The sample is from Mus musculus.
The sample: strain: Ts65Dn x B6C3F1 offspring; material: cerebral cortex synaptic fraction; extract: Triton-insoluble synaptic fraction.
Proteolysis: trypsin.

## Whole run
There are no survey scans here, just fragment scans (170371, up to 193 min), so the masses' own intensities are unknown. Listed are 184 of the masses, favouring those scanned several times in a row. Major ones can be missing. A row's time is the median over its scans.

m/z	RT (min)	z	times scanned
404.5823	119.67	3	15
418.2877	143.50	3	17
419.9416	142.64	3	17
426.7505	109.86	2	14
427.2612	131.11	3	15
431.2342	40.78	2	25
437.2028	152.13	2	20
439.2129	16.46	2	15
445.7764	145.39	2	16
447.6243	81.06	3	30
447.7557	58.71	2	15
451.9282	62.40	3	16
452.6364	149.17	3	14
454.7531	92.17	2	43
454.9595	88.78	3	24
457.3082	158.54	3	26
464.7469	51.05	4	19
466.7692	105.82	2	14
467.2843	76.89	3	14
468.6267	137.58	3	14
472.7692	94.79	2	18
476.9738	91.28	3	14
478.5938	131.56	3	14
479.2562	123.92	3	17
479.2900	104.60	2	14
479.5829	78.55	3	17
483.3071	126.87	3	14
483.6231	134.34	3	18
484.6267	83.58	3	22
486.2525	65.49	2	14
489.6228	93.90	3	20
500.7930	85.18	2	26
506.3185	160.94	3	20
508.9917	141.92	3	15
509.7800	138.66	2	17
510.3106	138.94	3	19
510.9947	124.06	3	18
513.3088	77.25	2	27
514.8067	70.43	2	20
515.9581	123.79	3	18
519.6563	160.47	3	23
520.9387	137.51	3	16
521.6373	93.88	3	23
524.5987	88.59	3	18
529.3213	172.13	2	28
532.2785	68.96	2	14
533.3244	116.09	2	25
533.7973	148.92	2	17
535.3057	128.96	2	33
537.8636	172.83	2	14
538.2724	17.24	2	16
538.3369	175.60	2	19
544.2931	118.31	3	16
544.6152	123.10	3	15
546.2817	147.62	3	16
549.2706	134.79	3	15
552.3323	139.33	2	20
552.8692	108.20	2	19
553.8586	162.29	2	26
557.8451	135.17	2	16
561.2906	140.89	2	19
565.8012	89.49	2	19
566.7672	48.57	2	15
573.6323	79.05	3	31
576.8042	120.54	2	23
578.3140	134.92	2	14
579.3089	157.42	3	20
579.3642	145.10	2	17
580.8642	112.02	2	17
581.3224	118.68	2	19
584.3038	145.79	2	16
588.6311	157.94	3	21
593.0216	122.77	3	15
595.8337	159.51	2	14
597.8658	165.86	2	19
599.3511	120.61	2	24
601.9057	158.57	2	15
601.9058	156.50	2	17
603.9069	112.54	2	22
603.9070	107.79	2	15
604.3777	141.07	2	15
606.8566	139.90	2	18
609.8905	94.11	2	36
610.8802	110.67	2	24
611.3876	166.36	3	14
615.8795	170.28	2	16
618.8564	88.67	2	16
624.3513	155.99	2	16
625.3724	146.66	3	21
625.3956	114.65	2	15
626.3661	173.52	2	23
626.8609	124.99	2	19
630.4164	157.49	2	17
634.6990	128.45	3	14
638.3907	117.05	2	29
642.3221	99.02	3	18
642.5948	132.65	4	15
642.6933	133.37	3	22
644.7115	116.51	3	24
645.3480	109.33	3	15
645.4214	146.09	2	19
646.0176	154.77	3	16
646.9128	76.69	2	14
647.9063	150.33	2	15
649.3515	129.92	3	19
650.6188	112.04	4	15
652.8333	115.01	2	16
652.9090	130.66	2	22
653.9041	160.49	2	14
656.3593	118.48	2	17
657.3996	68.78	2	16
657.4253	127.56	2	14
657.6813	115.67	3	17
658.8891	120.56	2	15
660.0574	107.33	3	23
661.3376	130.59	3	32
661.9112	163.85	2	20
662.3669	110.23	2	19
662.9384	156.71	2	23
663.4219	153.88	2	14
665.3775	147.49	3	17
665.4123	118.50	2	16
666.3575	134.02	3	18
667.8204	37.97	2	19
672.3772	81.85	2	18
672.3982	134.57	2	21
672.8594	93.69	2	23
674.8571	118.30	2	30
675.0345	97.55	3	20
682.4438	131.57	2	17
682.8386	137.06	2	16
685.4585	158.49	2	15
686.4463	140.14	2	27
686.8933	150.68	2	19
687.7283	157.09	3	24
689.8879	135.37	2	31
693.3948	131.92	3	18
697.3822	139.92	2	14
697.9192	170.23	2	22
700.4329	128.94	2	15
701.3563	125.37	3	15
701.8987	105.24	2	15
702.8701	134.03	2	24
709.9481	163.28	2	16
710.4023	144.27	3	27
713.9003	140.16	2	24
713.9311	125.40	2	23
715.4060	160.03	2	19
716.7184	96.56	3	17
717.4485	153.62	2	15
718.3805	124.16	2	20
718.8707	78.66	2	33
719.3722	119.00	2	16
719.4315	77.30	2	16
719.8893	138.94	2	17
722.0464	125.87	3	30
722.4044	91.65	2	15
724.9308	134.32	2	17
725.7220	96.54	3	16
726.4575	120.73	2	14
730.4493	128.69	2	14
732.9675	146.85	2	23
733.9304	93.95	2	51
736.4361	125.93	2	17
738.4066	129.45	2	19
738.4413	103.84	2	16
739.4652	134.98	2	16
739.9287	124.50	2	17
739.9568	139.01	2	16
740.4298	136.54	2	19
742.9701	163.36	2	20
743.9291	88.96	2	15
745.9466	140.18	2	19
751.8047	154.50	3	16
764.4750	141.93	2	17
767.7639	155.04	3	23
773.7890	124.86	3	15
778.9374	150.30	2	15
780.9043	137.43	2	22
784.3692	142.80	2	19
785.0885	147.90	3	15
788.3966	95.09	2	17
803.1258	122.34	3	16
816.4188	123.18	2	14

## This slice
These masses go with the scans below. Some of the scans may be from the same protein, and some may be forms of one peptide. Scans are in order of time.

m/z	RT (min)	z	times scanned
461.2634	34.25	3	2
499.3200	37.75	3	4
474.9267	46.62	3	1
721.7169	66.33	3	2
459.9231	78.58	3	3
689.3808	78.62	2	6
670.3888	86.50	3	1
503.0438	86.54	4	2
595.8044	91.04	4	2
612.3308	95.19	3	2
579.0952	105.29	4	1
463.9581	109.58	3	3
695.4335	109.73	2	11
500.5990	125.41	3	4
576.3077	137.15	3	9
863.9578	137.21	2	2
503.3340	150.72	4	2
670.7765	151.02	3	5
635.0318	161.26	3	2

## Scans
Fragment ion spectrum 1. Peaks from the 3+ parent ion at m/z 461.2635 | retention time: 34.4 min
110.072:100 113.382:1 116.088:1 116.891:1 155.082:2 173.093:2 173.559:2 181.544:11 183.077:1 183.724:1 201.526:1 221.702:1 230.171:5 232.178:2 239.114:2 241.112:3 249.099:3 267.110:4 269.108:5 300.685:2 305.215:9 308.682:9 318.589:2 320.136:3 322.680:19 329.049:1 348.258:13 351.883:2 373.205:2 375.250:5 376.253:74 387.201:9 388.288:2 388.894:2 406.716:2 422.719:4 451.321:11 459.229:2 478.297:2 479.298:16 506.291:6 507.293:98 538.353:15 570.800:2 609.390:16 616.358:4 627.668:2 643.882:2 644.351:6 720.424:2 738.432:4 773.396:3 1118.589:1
Potential peptides:
1. [+304.2071]-AMHEASK[+304.2071] (0.99)
Source protein: Myc box-dependent-interacting protein 1 (Bin1, O08539)
Assigned peaks:
immonium H: 110.072
internal HE-28: 239.114
internal MH-28: 241.112
internal HE-18: 249.099
internal HE: 267.110
internal MH: 269.108
tag ion: 305.215
b3(2+): 322.680
a1: 348.258
b1: 376.253
b4(2+): 387.201
b5(2+): 422.719
y1: 451.321
a2: 479.298
b2: 507.293
y2: 538.353
y3: 609.390
a3: 616.358
b3: 644.351
y4-18: 720.424
y4: 738.432
b4: 773.396

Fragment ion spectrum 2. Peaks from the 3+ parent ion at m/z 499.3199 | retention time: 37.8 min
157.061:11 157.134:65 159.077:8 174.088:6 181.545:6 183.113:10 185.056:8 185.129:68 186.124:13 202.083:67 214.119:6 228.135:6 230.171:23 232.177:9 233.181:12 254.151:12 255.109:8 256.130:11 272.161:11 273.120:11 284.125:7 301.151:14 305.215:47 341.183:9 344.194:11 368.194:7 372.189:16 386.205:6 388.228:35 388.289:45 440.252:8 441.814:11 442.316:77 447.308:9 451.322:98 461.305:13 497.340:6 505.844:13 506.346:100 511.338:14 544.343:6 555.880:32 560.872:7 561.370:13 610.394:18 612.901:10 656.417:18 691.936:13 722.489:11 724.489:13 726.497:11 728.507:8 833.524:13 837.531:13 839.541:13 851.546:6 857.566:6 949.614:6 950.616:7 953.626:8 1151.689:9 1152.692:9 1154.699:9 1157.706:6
Potential peptides:
1. IASNVQK[+304.2071]K[+304.2071] (0.99)
Source protein: Myc box-dependent-interacting protein 1 (Bin1, O08539)
Assigned peaks:
a2: 157.134
internal AS: 159.077
internal SN-28: 174.088
b2: 185.129
internal NV-28: 186.124
internal SN: 202.083
internal NV: 214.119
internal VQ: 228.135
b3-18: 254.151
internal ASN-18: 255.109
b3: 272.161
internal ASN: 273.120
internal SNV: 301.151
tag ion: 305.215
b4-18: 368.194
internal ASNV: 372.189
b4: 386.205
y2(2+): 442.316
y1: 451.322
y3(2+): 506.346
y4(2+): 555.880
internal QK[+304.2071]: 561.370
y5(2+): 612.901
y6(2+): 656.417
y7(2+): 691.936

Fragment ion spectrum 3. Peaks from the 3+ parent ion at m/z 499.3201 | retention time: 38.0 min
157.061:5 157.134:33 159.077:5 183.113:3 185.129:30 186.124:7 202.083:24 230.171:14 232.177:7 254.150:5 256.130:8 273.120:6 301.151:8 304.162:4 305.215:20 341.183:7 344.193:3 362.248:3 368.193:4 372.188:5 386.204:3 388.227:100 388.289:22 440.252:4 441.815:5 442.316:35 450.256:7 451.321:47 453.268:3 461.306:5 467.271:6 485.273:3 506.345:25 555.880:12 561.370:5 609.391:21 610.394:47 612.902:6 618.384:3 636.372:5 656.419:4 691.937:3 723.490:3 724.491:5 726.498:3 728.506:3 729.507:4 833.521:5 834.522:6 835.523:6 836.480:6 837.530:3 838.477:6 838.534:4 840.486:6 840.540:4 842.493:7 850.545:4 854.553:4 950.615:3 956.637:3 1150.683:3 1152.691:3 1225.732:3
The same precursor as scan 2 and at about the same time. The peaks in common include scan 2's b4, y1, y2(2+), y3(2+), y4(2+), y5(2+), y6(2+) and y7(2+).
Potential peptides:
1. IASNVQK[+304.2071]K[+304.2071] (0.99)
Source protein: Myc box-dependent-interacting protein 1 (Bin1, O08539)
Assigned peaks:
a2: 157.134
b2: 185.129
b3-18: 254.150
internal ASN: 273.120
internal SNV: 301.151
tag ion: 305.215
b4-18: 368.193
internal ASNV: 372.188
b4: 386.204
y2(2+): 442.316
y1: 451.321
b5: 485.273
y3(2+): 506.345
y4(2+): 555.880
y5(2+): 612.902
y6(2+): 656.419
y7(2+): 691.937

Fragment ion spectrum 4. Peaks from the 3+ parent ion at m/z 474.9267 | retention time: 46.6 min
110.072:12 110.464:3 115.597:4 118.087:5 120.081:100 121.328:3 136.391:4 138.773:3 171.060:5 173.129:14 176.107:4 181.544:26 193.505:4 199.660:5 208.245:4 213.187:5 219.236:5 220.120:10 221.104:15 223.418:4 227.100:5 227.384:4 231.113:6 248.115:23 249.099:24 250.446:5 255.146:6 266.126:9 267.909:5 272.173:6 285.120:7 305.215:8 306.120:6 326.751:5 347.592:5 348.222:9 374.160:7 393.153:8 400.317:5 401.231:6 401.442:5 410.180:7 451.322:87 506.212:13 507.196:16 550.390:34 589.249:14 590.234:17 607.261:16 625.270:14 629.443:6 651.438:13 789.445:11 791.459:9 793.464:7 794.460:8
Potential peptides:
1. QHGSNTFTVK[+304.2071] (0.99)
Source protein: Myc box-dependent-interacting protein 1 (Bin1, O08539)
Assigned peaks:
immonium H: 110.072
immonium F: 120.081
b2-18: 248.115
b2-17: 249.099
b2: 266.126
tag ion: 305.215
b3-17: 306.120
b4-17: 393.153
b4: 410.180
y1: 451.322
b5-18: 506.212
b5-17: 507.196
y2: 550.390
b6-18: 607.261
b6: 625.270
y3: 651.438

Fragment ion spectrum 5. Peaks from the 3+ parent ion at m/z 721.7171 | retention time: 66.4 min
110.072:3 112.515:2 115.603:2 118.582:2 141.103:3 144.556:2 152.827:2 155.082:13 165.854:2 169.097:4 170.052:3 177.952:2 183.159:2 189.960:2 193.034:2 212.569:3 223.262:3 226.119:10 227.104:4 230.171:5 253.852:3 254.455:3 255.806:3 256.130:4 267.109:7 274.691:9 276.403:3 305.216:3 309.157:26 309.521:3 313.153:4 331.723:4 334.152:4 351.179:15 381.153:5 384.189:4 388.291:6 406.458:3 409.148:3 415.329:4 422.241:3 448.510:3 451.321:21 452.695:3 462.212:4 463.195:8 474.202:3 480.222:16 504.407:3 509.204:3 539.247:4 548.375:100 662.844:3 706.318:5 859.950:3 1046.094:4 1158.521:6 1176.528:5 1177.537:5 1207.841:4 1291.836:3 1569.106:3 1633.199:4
Potential peptides:
1. VNHEPEPASGASPGATIPK[+304.2071] (0.90)
Source protein: Myc box-dependent-interacting protein 1 (Bin1, O08539)
Assigned peaks:
immonium H: 110.072
internal PA-28: 141.103
internal PG: 155.082
internal PA: 169.097
internal PGA: 226.119
internal EP: 227.104
internal PAS: 256.130
internal HE: 267.109
y2(2+): 274.691
tag ion: 305.216
internal PASG: 313.153
b3-17: 334.152
b3: 351.179
internal NHE: 381.153
internal PASGA: 384.189
y1: 451.321
b4-18: 462.212
b4-17: 463.195
b4: 480.222
internal PEPASG: 539.247
y2: 548.375
b6: 706.318
b12-18: 1158.521
b12: 1176.528
b12 13C: 1177.537

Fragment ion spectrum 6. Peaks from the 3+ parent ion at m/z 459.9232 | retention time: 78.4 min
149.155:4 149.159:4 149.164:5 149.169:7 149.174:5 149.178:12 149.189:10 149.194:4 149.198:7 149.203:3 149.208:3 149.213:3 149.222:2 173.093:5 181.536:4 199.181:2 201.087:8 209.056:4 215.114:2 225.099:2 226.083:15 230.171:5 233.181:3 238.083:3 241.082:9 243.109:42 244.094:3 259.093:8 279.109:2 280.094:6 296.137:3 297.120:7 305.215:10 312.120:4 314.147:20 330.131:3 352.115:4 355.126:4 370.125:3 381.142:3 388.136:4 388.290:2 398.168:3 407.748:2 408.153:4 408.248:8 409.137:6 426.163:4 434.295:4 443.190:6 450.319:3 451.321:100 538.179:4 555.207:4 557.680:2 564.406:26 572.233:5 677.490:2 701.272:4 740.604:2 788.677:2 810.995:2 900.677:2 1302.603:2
Potential peptides:
1. NQAEEELIK[+304.2071] (0.99)
Source protein: Myc box-dependent-interacting protein 1 (Bin1, O08539)
Assigned peaks:
internal AE-28: 173.093
internal AE: 201.087
a2: 215.114
b2-18: 225.099
b2-17: 226.083
internal EE-18: 241.082
b2: 243.109
internal EE: 259.093
b3-18: 296.137
b3-17: 297.120
tag ion: 305.215
internal AEE-18: 312.120
b3: 314.147
internal AEE: 330.131
internal EEE-18: 370.125
internal EEE: 388.136
b4-17: 426.163
y1-17: 434.295
b4: 443.190
y1: 451.321
b5-17: 555.207
y2: 564.406
b5: 572.233
y3: 677.490
b6: 701.272

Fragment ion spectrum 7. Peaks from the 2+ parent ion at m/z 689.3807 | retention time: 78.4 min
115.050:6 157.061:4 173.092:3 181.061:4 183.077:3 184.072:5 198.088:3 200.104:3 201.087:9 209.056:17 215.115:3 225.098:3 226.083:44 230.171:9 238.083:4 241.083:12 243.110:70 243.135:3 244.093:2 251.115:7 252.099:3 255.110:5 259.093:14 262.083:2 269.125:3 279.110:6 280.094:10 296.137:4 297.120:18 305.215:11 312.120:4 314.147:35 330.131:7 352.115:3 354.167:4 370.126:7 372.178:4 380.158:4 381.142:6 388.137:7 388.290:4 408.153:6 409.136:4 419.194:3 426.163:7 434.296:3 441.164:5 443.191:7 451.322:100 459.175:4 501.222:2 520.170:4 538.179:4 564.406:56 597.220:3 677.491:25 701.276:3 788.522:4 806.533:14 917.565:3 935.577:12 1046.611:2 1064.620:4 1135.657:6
The same neutral mass as scan 6, at another charge and at about the same time. Shared peaks include scan 6's b2, b3, b4, b6, y1, y2 and y3.
Potential peptides:
1. NQAEEELIK[+304.2071] (0.99)
Source protein: Myc box-dependent-interacting protein 1 (Bin1, O08539)
Assigned peaks:
internal AE-28: 173.092
internal AE-18: 183.077
internal QA: 200.104
internal AE: 201.087
a2: 215.115
b2-18: 225.098
b2-17: 226.083
internal EE-18: 241.083
b2: 243.110
internal EL: 243.135
internal EE: 259.093
b3-18: 296.137
b3-17: 297.120
tag ion: 305.215
internal AEE-18: 312.120
b3: 314.147
internal AEE: 330.131
internal EEL-18: 354.167
internal EEE-18: 370.126
internal EEL: 372.178
internal EEE: 388.137
b4-17: 426.163
y1-17: 434.296
b4: 443.191
y1: 451.322
internal AEEE: 459.175
internal EEEL: 501.222
y2: 564.406
y3: 677.491
b6: 701.276
y4-18: 788.522
y4: 806.533
y5-18: 917.565
y5: 935.577
y6-18: 1046.611
y6: 1064.620
y7: 1135.657

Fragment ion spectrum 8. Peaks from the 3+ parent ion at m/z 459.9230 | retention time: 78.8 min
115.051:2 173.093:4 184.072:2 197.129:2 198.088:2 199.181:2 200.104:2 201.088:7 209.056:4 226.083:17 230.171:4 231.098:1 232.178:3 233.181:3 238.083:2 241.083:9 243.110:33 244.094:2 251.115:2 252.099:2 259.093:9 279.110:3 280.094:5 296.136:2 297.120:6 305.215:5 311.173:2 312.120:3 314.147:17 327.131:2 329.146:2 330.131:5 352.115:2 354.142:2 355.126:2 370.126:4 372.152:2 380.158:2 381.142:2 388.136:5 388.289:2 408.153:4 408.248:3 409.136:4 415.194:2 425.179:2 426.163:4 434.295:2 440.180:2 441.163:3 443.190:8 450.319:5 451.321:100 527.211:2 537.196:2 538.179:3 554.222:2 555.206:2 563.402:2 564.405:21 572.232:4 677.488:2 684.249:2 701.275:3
Same neutral mass as scan 7, in a different charge state and at about the same time. Recurring here: scan 7's b2, b3, b4, b6, y1, y2 and y3.
Potential peptides:
1. NQAEEELIK[+304.2071] (0.99)
Source protein: Myc box-dependent-interacting protein 1 (Bin1, O08539)
Assigned peaks:
internal AE-28: 173.093
internal QA: 200.104
internal AE: 201.088
b2-17: 226.083
internal EE-28: 231.098
internal EE-18: 241.083
b2: 243.110
internal EE: 259.093
b3-18: 296.136
b3-17: 297.120
tag ion: 305.215
internal AEE-18: 312.120
b3: 314.147
internal QAE: 329.146
internal AEE: 330.131
internal EEE-18: 370.126
internal EEE: 388.136
a4: 415.194
b4-18: 425.179
b4-17: 426.163
y1-17: 434.295
b4: 443.190
y1: 451.321
b5-18: 554.222
b5-17: 555.206
y2: 564.405
b5: 572.232
y3: 677.488
b6-17: 684.249
b6: 701.275

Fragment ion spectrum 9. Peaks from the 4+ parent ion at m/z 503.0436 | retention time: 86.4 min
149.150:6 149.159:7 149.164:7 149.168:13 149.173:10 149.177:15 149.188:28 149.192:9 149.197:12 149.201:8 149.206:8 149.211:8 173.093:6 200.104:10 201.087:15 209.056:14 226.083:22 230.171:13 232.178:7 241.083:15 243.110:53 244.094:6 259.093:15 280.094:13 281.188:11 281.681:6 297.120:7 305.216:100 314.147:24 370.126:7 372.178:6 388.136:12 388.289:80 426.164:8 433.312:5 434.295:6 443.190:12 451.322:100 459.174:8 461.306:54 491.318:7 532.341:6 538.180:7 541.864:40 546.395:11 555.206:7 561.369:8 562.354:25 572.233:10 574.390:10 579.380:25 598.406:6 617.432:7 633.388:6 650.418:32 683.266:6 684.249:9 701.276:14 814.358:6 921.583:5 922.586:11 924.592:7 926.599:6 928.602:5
Relative to scan 6, the neutral mass is about 631.40 Da heavier. Shared peaks include that scan's b2, b3, b4, b5, b6 and y1.
Potential peptides:
1. NQAEEELIK[+304.2071]AQK[+304.2071] (0.99)
Source protein: Myc box-dependent-interacting protein 1 (Bin1, O08539)
Assigned peaks:
internal AE-28: 173.093
internal QA: 200.104
internal AE: 201.087
b2-17: 226.083
internal EE-18: 241.083
b2: 243.110
internal EE: 259.093
y2-17(2+): 281.681
b3-17: 297.120
tag ion: 305.216
b3: 314.147
internal EEE-18: 370.126
internal EEL: 372.178
internal EEE: 388.136
b4-17: 426.164
y1-18: 433.312
y1-17: 434.295
b4: 443.190
y1: 451.322
internal AEEE: 459.174
y4(2+): 541.864
internal IK[+304.2071]: 546.395
b5-17: 555.206
y2-18: 561.369
y2-17: 562.354
b5: 572.233
y2: 579.380
y5(2+): 598.406
internal IK[+304.2071]A: 617.432
y3-17: 633.388
y3: 650.418
b6-18: 683.266
b6-17: 684.249
b6: 701.276
b7: 814.358

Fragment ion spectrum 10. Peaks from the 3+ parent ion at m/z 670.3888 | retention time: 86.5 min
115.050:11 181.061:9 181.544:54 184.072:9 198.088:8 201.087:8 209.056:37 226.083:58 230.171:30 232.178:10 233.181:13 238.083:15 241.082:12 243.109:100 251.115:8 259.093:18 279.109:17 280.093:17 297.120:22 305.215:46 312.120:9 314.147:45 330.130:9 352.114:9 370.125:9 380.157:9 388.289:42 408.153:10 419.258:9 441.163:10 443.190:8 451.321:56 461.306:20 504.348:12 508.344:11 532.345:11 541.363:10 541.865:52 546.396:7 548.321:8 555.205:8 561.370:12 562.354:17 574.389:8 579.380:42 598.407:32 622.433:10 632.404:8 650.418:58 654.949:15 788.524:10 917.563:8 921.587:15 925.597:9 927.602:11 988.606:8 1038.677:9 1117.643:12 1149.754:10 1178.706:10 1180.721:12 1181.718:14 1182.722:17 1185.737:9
The same neutral mass as scan 9, in a different charge state and at about the same time. Shared peaks include that scan's b2, b3, b4, y1, y2, y3, y4(2+) and y5(2+).
Potential peptides:
1. NQAEEELIK[+304.2071]AQK[+304.2071] (0.99)
Source protein: Myc box-dependent-interacting protein 1 (Bin1, O08539)
Assigned peaks:
internal AE: 201.087
b2-17: 226.083
internal EE-18: 241.082
b2: 243.109
internal EE: 259.093
b3-17: 297.120
tag ion: 305.215
internal AEE-18: 312.120
b3: 314.147
internal AEE: 330.130
b4: 443.190
y1: 451.321
internal K[+304.2071]A: 504.348
y4(2+): 541.865
internal IK[+304.2071]: 546.396
b5-17: 555.205
y2-18: 561.370
y2-17: 562.354
y2: 579.380
y5(2+): 598.407
y3-18: 632.404
y3: 650.418
y6(2+): 654.949
internal ELIK[+304.2071]: 788.524

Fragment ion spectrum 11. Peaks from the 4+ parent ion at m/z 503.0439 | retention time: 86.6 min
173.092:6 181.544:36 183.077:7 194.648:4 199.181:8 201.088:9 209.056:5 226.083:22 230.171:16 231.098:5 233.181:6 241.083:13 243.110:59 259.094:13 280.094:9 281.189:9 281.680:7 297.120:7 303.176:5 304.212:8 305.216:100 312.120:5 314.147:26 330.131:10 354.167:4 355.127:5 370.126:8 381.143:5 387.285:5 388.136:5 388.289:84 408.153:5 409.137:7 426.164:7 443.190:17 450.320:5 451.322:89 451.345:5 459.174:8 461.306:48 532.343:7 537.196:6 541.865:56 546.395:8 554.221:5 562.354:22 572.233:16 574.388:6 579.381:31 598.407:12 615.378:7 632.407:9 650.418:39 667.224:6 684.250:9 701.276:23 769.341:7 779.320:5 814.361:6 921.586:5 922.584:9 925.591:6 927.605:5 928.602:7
Same precursor as scan 9 and at about the same time. Shared peaks include that scan's b5, b6, b7, y1, y2, y3, y4(2+) and y5(2+).
Potential peptides:
1. NQAEEELIK[+304.2071]AQK[+304.2071] (0.99)
Source protein: Myc box-dependent-interacting protein 1 (Bin1, O08539)
Assigned peaks:
internal AE-28: 173.092
internal AE-18: 183.077
internal AE: 201.088
b2-17: 226.083
internal EE-28: 231.098
internal EE-18: 241.083
b2: 243.110
internal EE: 259.094
y2-17(2+): 281.680
b3-17: 297.120
tag ion: 305.216
internal AEE-18: 312.120
b3: 314.147
internal AEE: 330.131
internal EEE-18: 370.126
internal EEE: 388.136
b4-17: 426.164
b4: 443.190
y1: 451.322
internal AEEE: 459.174
y4(2+): 541.865
internal IK[+304.2071]: 546.395
b5-18: 554.221
y2-17: 562.354
b5: 572.233
y2: 579.381
y5(2+): 598.407
y3-18: 632.407
y3: 650.418
b6-17: 684.250
b6: 701.276
b7: 814.361

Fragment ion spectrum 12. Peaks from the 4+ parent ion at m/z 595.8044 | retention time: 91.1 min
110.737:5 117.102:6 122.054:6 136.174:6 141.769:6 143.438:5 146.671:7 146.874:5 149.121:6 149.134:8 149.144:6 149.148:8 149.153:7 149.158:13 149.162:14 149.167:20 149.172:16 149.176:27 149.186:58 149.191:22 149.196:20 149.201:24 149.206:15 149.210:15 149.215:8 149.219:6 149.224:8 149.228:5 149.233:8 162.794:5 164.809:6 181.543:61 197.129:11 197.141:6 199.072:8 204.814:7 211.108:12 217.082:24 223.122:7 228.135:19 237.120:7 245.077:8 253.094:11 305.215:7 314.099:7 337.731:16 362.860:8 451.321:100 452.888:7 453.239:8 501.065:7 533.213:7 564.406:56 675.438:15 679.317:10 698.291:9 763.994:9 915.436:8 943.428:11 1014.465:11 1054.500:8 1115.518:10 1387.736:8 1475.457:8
Potential peptides:
1. VQAQHDYTATDTDELQLK[+304.2071] (0.90)
Source protein: Myc box-dependent-interacting protein 1 (Bin1, O08539)
Assigned peaks:
b2-17: 211.108
b2: 228.135
tag ion: 305.215
y1: 451.321
y2: 564.406
y3-17: 675.438
b6: 679.317
a8: 915.436
b8: 943.428
b9: 1014.465
b10: 1115.518

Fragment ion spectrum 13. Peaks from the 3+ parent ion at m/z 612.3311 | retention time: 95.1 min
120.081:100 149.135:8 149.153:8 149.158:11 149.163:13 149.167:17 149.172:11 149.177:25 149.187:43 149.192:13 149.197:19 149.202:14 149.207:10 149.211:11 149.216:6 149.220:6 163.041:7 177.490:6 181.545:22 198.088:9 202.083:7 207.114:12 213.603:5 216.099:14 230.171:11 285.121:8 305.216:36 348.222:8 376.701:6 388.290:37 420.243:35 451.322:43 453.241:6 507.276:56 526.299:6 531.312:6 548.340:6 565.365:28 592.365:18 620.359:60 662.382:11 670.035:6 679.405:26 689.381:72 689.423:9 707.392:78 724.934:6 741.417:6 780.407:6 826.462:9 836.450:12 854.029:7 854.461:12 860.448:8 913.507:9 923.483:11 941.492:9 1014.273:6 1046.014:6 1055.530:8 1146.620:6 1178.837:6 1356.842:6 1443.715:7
Potential peptides:
1. [+304.2071]-DSLSFSNTNNK[+304.2071] (0.99)
Source protein: Complement C1q subcomponent subunit A (C1qa, P98086)
Assigned peaks:
immonium F: 120.081
internal NT-18: 198.088
internal SN: 202.083
internal NT: 216.099
tag ion: 305.216
b1: 420.243
y1: 451.322
b2: 507.276
y2-17: 548.340
y2: 565.365
a3: 592.365
b3: 620.359
y3-17: 662.382
y3: 679.405
b4-18: 689.381
b4: 707.392
a5: 826.462
b5-18: 836.450
b5: 854.461
b6-18: 923.483
b6: 941.492
b7: 1055.530

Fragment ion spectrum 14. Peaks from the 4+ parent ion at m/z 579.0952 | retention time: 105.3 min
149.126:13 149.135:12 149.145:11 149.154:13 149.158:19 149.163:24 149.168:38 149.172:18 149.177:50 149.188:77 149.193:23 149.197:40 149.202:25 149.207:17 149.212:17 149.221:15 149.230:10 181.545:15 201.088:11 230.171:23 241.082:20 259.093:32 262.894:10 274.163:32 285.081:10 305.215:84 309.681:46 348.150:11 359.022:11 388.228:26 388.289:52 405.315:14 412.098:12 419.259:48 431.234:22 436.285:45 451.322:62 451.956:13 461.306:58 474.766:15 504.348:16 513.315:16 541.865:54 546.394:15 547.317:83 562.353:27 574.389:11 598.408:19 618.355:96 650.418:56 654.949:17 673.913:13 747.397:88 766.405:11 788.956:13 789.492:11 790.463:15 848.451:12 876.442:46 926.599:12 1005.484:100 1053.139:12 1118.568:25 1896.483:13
Against scan 11, the neutral mass is about 304.21 Da heavier. Recurring here: that scan's y1, y3, y4(2+) and y5(2+). Moved by the same mass: scan 11's b2 to 547.317, b3 to 618.355, b4 to 747.397, b5 to 876.442, b6 to 1005.484.
Potential peptides:
1. [+304.2071]-NQAEEELIK[+304.2071]AQK[+304.2071] (0.99)
Source protein: Myc box-dependent-interacting protein 1 (Bin1, O08539)
Assigned peaks:
tag ion: 305.215
b1: 419.259
y1: 451.322
y4(2+): 541.865
b2: 547.317
y2-17: 562.353
y5(2+): 598.408
b3: 618.355
y3: 650.418
y6(2+): 654.949
b4: 747.397
a5: 848.451
b5: 876.442
b6: 1005.484
b7: 1118.568

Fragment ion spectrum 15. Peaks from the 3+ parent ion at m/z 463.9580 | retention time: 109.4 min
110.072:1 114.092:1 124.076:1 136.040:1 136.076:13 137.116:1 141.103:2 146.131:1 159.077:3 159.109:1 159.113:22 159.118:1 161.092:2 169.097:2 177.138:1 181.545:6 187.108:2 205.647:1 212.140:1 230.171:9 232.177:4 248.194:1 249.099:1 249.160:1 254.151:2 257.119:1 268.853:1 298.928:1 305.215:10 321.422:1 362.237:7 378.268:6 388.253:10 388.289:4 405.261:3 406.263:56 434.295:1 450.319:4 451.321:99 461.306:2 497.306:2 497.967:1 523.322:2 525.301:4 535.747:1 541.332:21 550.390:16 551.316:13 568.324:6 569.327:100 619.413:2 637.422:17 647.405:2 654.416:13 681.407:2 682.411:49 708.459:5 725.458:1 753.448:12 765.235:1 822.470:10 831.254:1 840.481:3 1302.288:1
Potential peptides:
1. [+304.2071]-TYLASVK[+304.2071] (0.99)
Source protein: Myc box-dependent-interacting protein 1 (Bin1, O08539)
Assigned peaks:
immonium Y: 136.076
internal AS: 159.077
internal SV-28: 159.113
internal SV-18: 169.097
internal SV: 187.108
tag ion: 305.215
a1: 378.268
b1: 406.263
y1-17: 434.295
y1: 451.321
a2: 541.332
y2: 550.390
b2-18: 551.316
b2: 569.327
y3-18: 619.413
y3: 637.422
a3: 654.416
b3: 682.411
y4: 708.459
a4: 725.458
b4: 753.448
b5-18: 822.470
b5: 840.481

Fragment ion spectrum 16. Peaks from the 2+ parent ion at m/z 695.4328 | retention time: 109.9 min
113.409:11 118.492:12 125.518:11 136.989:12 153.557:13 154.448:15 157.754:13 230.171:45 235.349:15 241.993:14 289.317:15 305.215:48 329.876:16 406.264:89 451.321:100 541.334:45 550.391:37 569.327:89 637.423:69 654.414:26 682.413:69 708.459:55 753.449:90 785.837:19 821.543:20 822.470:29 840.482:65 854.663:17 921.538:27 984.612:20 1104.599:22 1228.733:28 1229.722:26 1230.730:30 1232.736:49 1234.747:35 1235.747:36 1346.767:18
The same neutral mass as scan 15, in a different charge state. The peaks in common include that scan's b2, b3, b4, b5, y1, y2, y3 and y4.
Potential peptides:
1. [+304.2071]-TYLASVK[+304.2071] (0.99)
Source protein: Myc box-dependent-interacting protein 1 (Bin1, O08539)
Assigned peaks:
tag ion: 305.215
b1: 406.264
y1: 451.321
a2: 541.334
y2: 550.391
b2: 569.327
y3: 637.423
a3: 654.414
b3: 682.413
y4: 708.459
b4: 753.449
y5: 821.543
b5-18: 822.470
b5: 840.482
b6-18: 921.538
y6: 984.612

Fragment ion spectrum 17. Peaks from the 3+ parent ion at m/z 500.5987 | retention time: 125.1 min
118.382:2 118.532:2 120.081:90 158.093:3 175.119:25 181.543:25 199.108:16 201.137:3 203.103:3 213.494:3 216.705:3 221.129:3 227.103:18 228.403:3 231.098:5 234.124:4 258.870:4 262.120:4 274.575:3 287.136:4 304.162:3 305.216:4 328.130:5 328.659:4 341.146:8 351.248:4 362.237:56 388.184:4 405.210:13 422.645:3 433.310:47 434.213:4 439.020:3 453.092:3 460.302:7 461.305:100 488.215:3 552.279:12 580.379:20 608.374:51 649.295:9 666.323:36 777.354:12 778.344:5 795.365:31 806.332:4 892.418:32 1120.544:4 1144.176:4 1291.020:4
Potential peptides:
1. [+304.2071]-GVFPENFTER (0.99)
Source protein: Myc box-dependent-interacting protein 1 (Bin1, O08539)
Assigned peaks:
immonium F: 120.081
y1-17: 158.093
y1: 175.119
internal PE-28: 199.108
internal TE-28: 203.103
internal PE: 227.103
internal TE: 231.098
internal NF-28: 234.124
internal NF: 262.120
y2-17: 287.136
y2: 304.162
tag ion: 305.216
internal PEN: 341.146
b1: 362.237
y3-17: 388.184
y3: 405.210
a2: 433.310
b2: 461.305
internal FPEN: 488.215
y4: 552.279
a3: 580.379
b3: 608.374
y5-17: 649.295
y5: 666.323
y6-18: 777.354
y6-17: 778.344
y6: 795.365
y7: 892.418
y9-18: 1120.544

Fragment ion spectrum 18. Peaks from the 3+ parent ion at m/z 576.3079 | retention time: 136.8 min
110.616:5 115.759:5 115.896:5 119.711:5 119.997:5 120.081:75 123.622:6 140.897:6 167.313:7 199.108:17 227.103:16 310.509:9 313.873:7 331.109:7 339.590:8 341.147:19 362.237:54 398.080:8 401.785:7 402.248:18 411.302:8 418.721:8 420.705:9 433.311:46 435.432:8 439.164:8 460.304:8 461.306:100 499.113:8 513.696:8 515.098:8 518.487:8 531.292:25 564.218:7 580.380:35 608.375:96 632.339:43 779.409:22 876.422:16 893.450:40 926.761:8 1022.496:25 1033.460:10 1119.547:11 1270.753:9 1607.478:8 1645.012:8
Against scan 17, the neutral mass is about 227.13 Da heavier. The peaks in common include scan 17's b1, b2 and b3. Moved by the same mass: that scan's y1 to 402.248 (y3 here), y2 to 531.292 (y4 here), y3 to 632.339 (y5 here), y4 to 779.409 (y6 here), y5 to 893.450 (y7 here).
Potential peptides:
1. [+304.2071]-GVFPENFTERVQ (0.99)
Source protein: Myc box-dependent-interacting protein 1 (Bin1, O08539)
Assigned peaks:
immonium F: 120.081
internal PE-28: 199.108
internal PE: 227.103
internal PEN: 341.147
b1: 362.237
y3: 402.248
a2: 433.311
b2: 461.306
y4: 531.292
a3: 580.380
b3: 608.375
y5: 632.339
y6: 779.409
y7-17: 876.422
y7: 893.450
y8: 1022.496
y9: 1119.547

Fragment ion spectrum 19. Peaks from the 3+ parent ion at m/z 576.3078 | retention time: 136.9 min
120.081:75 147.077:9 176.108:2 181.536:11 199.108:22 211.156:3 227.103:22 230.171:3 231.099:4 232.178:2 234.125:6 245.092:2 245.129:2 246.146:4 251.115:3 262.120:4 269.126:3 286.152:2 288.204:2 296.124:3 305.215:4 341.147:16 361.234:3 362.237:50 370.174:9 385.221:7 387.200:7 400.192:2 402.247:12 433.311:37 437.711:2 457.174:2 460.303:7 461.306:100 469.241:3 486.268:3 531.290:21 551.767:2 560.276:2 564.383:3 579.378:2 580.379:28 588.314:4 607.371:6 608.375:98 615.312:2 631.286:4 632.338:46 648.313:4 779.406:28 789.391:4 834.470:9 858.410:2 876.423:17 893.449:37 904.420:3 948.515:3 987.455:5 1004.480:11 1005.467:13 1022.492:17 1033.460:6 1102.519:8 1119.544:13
The same precursor as scan 18 and at about the same time. Recurring here: that scan's b3, y3, y4, y5, y6, y7, y8 and y9.
Potential peptides:
1. [+304.2071]-GVFPENFTERVQ (0.99)
Source protein: Myc box-dependent-interacting protein 1 (Bin1, O08539)
Assigned peaks:
immonium F: 120.081
y1: 147.077
internal PE-28: 199.108
internal PE: 227.103
internal TE: 231.099
internal NF-28: 234.125
internal FP: 245.129
y2: 246.146
internal NF: 262.120
internal ER: 286.152
tag ion: 305.215
internal PEN: 341.147
b1: 362.237
y3-17: 385.221
internal TER: 387.200
y3: 402.247
a2: 433.311
b2: 461.306
internal TERV: 486.268
y4: 531.290
y9-17(2+): 551.767
y9(2+): 560.276
a3: 580.379
b3: 608.375
y5-17: 615.312
y5: 632.338
y6: 779.406
b5: 834.470
y7-17: 876.423
y7: 893.449
b6: 948.515
y8-18: 1004.480
y8-17: 1005.467
y8: 1022.492
y9-17: 1102.519
y9: 1119.544

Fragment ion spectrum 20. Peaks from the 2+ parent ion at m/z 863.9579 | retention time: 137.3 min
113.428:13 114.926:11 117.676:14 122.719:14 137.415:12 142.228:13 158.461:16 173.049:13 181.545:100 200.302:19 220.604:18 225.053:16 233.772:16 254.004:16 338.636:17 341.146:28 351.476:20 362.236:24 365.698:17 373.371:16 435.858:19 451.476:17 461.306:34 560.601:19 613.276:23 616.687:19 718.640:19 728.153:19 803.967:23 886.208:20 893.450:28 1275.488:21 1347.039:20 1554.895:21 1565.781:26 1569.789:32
The same neutral mass as scan 19, at another charge and at about the same time. The peaks in common include that scan's b1, b2 and y7.
Potential peptides:
1. [+304.2071]-GVFPENFTERVQ (0.90)
Source protein: Myc box-dependent-interacting protein 1 (Bin1, O08539)
Assigned peaks:
b1: 362.236
b2: 461.306
y7: 893.450

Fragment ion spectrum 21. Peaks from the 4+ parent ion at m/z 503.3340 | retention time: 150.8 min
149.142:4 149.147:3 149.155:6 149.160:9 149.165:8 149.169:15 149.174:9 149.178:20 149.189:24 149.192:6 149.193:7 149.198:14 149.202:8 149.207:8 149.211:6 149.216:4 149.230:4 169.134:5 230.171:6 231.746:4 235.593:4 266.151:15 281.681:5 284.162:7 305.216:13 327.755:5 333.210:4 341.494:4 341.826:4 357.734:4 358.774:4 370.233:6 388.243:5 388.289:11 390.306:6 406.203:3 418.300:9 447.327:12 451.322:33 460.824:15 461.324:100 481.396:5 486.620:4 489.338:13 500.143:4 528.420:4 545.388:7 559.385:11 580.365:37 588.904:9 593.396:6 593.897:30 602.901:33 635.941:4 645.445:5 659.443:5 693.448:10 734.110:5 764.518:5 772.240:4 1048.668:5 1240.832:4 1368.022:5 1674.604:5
Potential peptides:
1. [+304.2071]-IAK[+304.2071]PVSLLEK[+304.2071] (0.99)
Source protein: Myc box-dependent-interacting protein 1 (Bin1, O08539)
Assigned peaks:
internal PVS-18: 266.151
y2-18(2+): 281.681
internal PVS: 284.162
tag ion: 305.216
a1: 390.306
b1: 418.300
y1: 451.322
b3(2+): 461.324
b2: 489.338
b5(2+): 559.385
y2: 580.365
b6-18(2+): 593.897
b6(2+): 602.901
b7(2+): 659.443
y3: 693.448

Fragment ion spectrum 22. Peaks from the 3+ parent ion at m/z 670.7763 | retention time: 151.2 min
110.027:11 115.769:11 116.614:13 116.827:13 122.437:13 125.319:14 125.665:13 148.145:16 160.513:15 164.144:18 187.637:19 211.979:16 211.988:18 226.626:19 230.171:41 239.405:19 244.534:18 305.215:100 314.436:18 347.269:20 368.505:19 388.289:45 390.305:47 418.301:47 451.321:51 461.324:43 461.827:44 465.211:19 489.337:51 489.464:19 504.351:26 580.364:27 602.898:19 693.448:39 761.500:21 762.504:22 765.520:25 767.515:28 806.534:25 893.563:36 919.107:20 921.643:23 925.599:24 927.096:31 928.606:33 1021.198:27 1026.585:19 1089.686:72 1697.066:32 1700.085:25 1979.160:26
Same neutral mass as scan 21, in a different charge state and at about the same time. Shared peaks include that scan's b1, b2, b3(2+), b6(2+), y1, y2 and y3.
Potential peptides:
1. [+304.2071]-IAK[+304.2071]PVSLLEK[+304.2071] (0.99)
Source protein: Myc box-dependent-interacting protein 1 (Bin1, O08539)
Assigned peaks:
tag ion: 305.215
a1: 390.305
b1: 418.301
y1: 451.321
b3(2+): 461.324
b3(2+) 13C: 461.827
b2: 489.337
y2: 580.364
b6(2+): 602.898
y3: 693.448
y8(2+): 761.500
y4: 806.534
y5: 893.563
b3: 921.643
y7: 1089.686

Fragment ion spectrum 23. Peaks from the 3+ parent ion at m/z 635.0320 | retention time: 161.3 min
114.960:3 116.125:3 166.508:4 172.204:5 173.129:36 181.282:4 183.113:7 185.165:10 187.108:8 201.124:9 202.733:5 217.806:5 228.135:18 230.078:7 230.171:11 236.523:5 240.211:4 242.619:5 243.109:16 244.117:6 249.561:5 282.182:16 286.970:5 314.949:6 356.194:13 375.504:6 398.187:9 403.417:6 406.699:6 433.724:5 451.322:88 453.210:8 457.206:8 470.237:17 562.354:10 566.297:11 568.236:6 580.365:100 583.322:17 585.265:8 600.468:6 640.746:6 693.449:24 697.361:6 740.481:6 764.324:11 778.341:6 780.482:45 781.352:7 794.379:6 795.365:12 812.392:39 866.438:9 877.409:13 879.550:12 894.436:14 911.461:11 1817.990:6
Potential peptides:
1. LNQNLNDVLVSLEK[+304.2071] (0.99)
Source protein: Myc box-dependent-interacting protein 1 (Bin1, O08539)
Assigned peaks:
internal SL-28: 173.129
internal SL-18: 183.113
internal VS: 187.108
internal SL: 201.124
b2: 228.135
internal ND: 230.078
internal NQ: 243.109
b3: 356.194
y1: 451.322
b4-17: 453.210
internal NLND: 457.206
b4: 470.237
y2-18: 562.354
b5-17: 566.297
y2: 580.365
b5: 583.322
y3: 693.449
b6: 697.361
y4: 780.482
b7-18: 794.379
b7-17: 795.365
b7: 812.392
y5: 879.550
b8-17: 894.436
b8: 911.461

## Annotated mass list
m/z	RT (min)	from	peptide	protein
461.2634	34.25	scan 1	[+304.2071]-AMHEASK[+304.2071]	Bin1
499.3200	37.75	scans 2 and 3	IASNVQK[+304.2071]K[+304.2071]	Bin1
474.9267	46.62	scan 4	QHGSNTFTVK[+304.2071]	Bin1
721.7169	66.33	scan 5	VNHEPEPASGASPGATIPK[+304.2071]	Bin1
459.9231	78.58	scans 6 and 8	NQAEEELIK[+304.2071]	Bin1
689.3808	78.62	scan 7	NQAEEELIK[+304.2071]	Bin1
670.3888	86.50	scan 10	NQAEEELIK[+304.2071]AQK[+304.2071]	Bin1
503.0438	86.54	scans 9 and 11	NQAEEELIK[+304.2071]AQK[+304.2071]	Bin1
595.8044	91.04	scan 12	VQAQHDYTATDTDELQLK[+304.2071]	Bin1
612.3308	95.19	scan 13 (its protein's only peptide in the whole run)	[+304.2071]-DSLSFSNTNNK[+304.2071]	C1qa (rests on one peptide)
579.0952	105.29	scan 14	[+304.2071]-NQAEEELIK[+304.2071]AQK[+304.2071]	Bin1
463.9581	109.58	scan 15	[+304.2071]-TYLASVK[+304.2071]	Bin1
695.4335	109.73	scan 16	[+304.2071]-TYLASVK[+304.2071]	Bin1
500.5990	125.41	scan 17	[+304.2071]-GVFPENFTER	Bin1
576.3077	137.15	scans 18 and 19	[+304.2071]-GVFPENFTERVQ	Bin1
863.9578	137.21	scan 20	[+304.2071]-GVFPENFTERVQ	Bin1
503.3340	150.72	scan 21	[+304.2071]-IAK[+304.2071]PVSLLEK[+304.2071]	Bin1
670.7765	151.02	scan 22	[+304.2071]-IAK[+304.2071]PVSLLEK[+304.2071]	Bin1
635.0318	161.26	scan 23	LNQNLNDVLVSLEK[+304.2071]	Bin1

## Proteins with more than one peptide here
- Scans 1, 2, 3, 4, 5, 6, 7, 8, 9, 10, 11, 12, 14, 15, 16, 17, 18, 19, 20, 21, 22 and 23: 12 peptides of Myc box-dependent-interacting protein 1 (Bin1, O08539). These scans cover residues 14-21, 67-80, 171-180, 203-214, 259-282, 313-331, 520-537 and 577-588 of its 588 residues.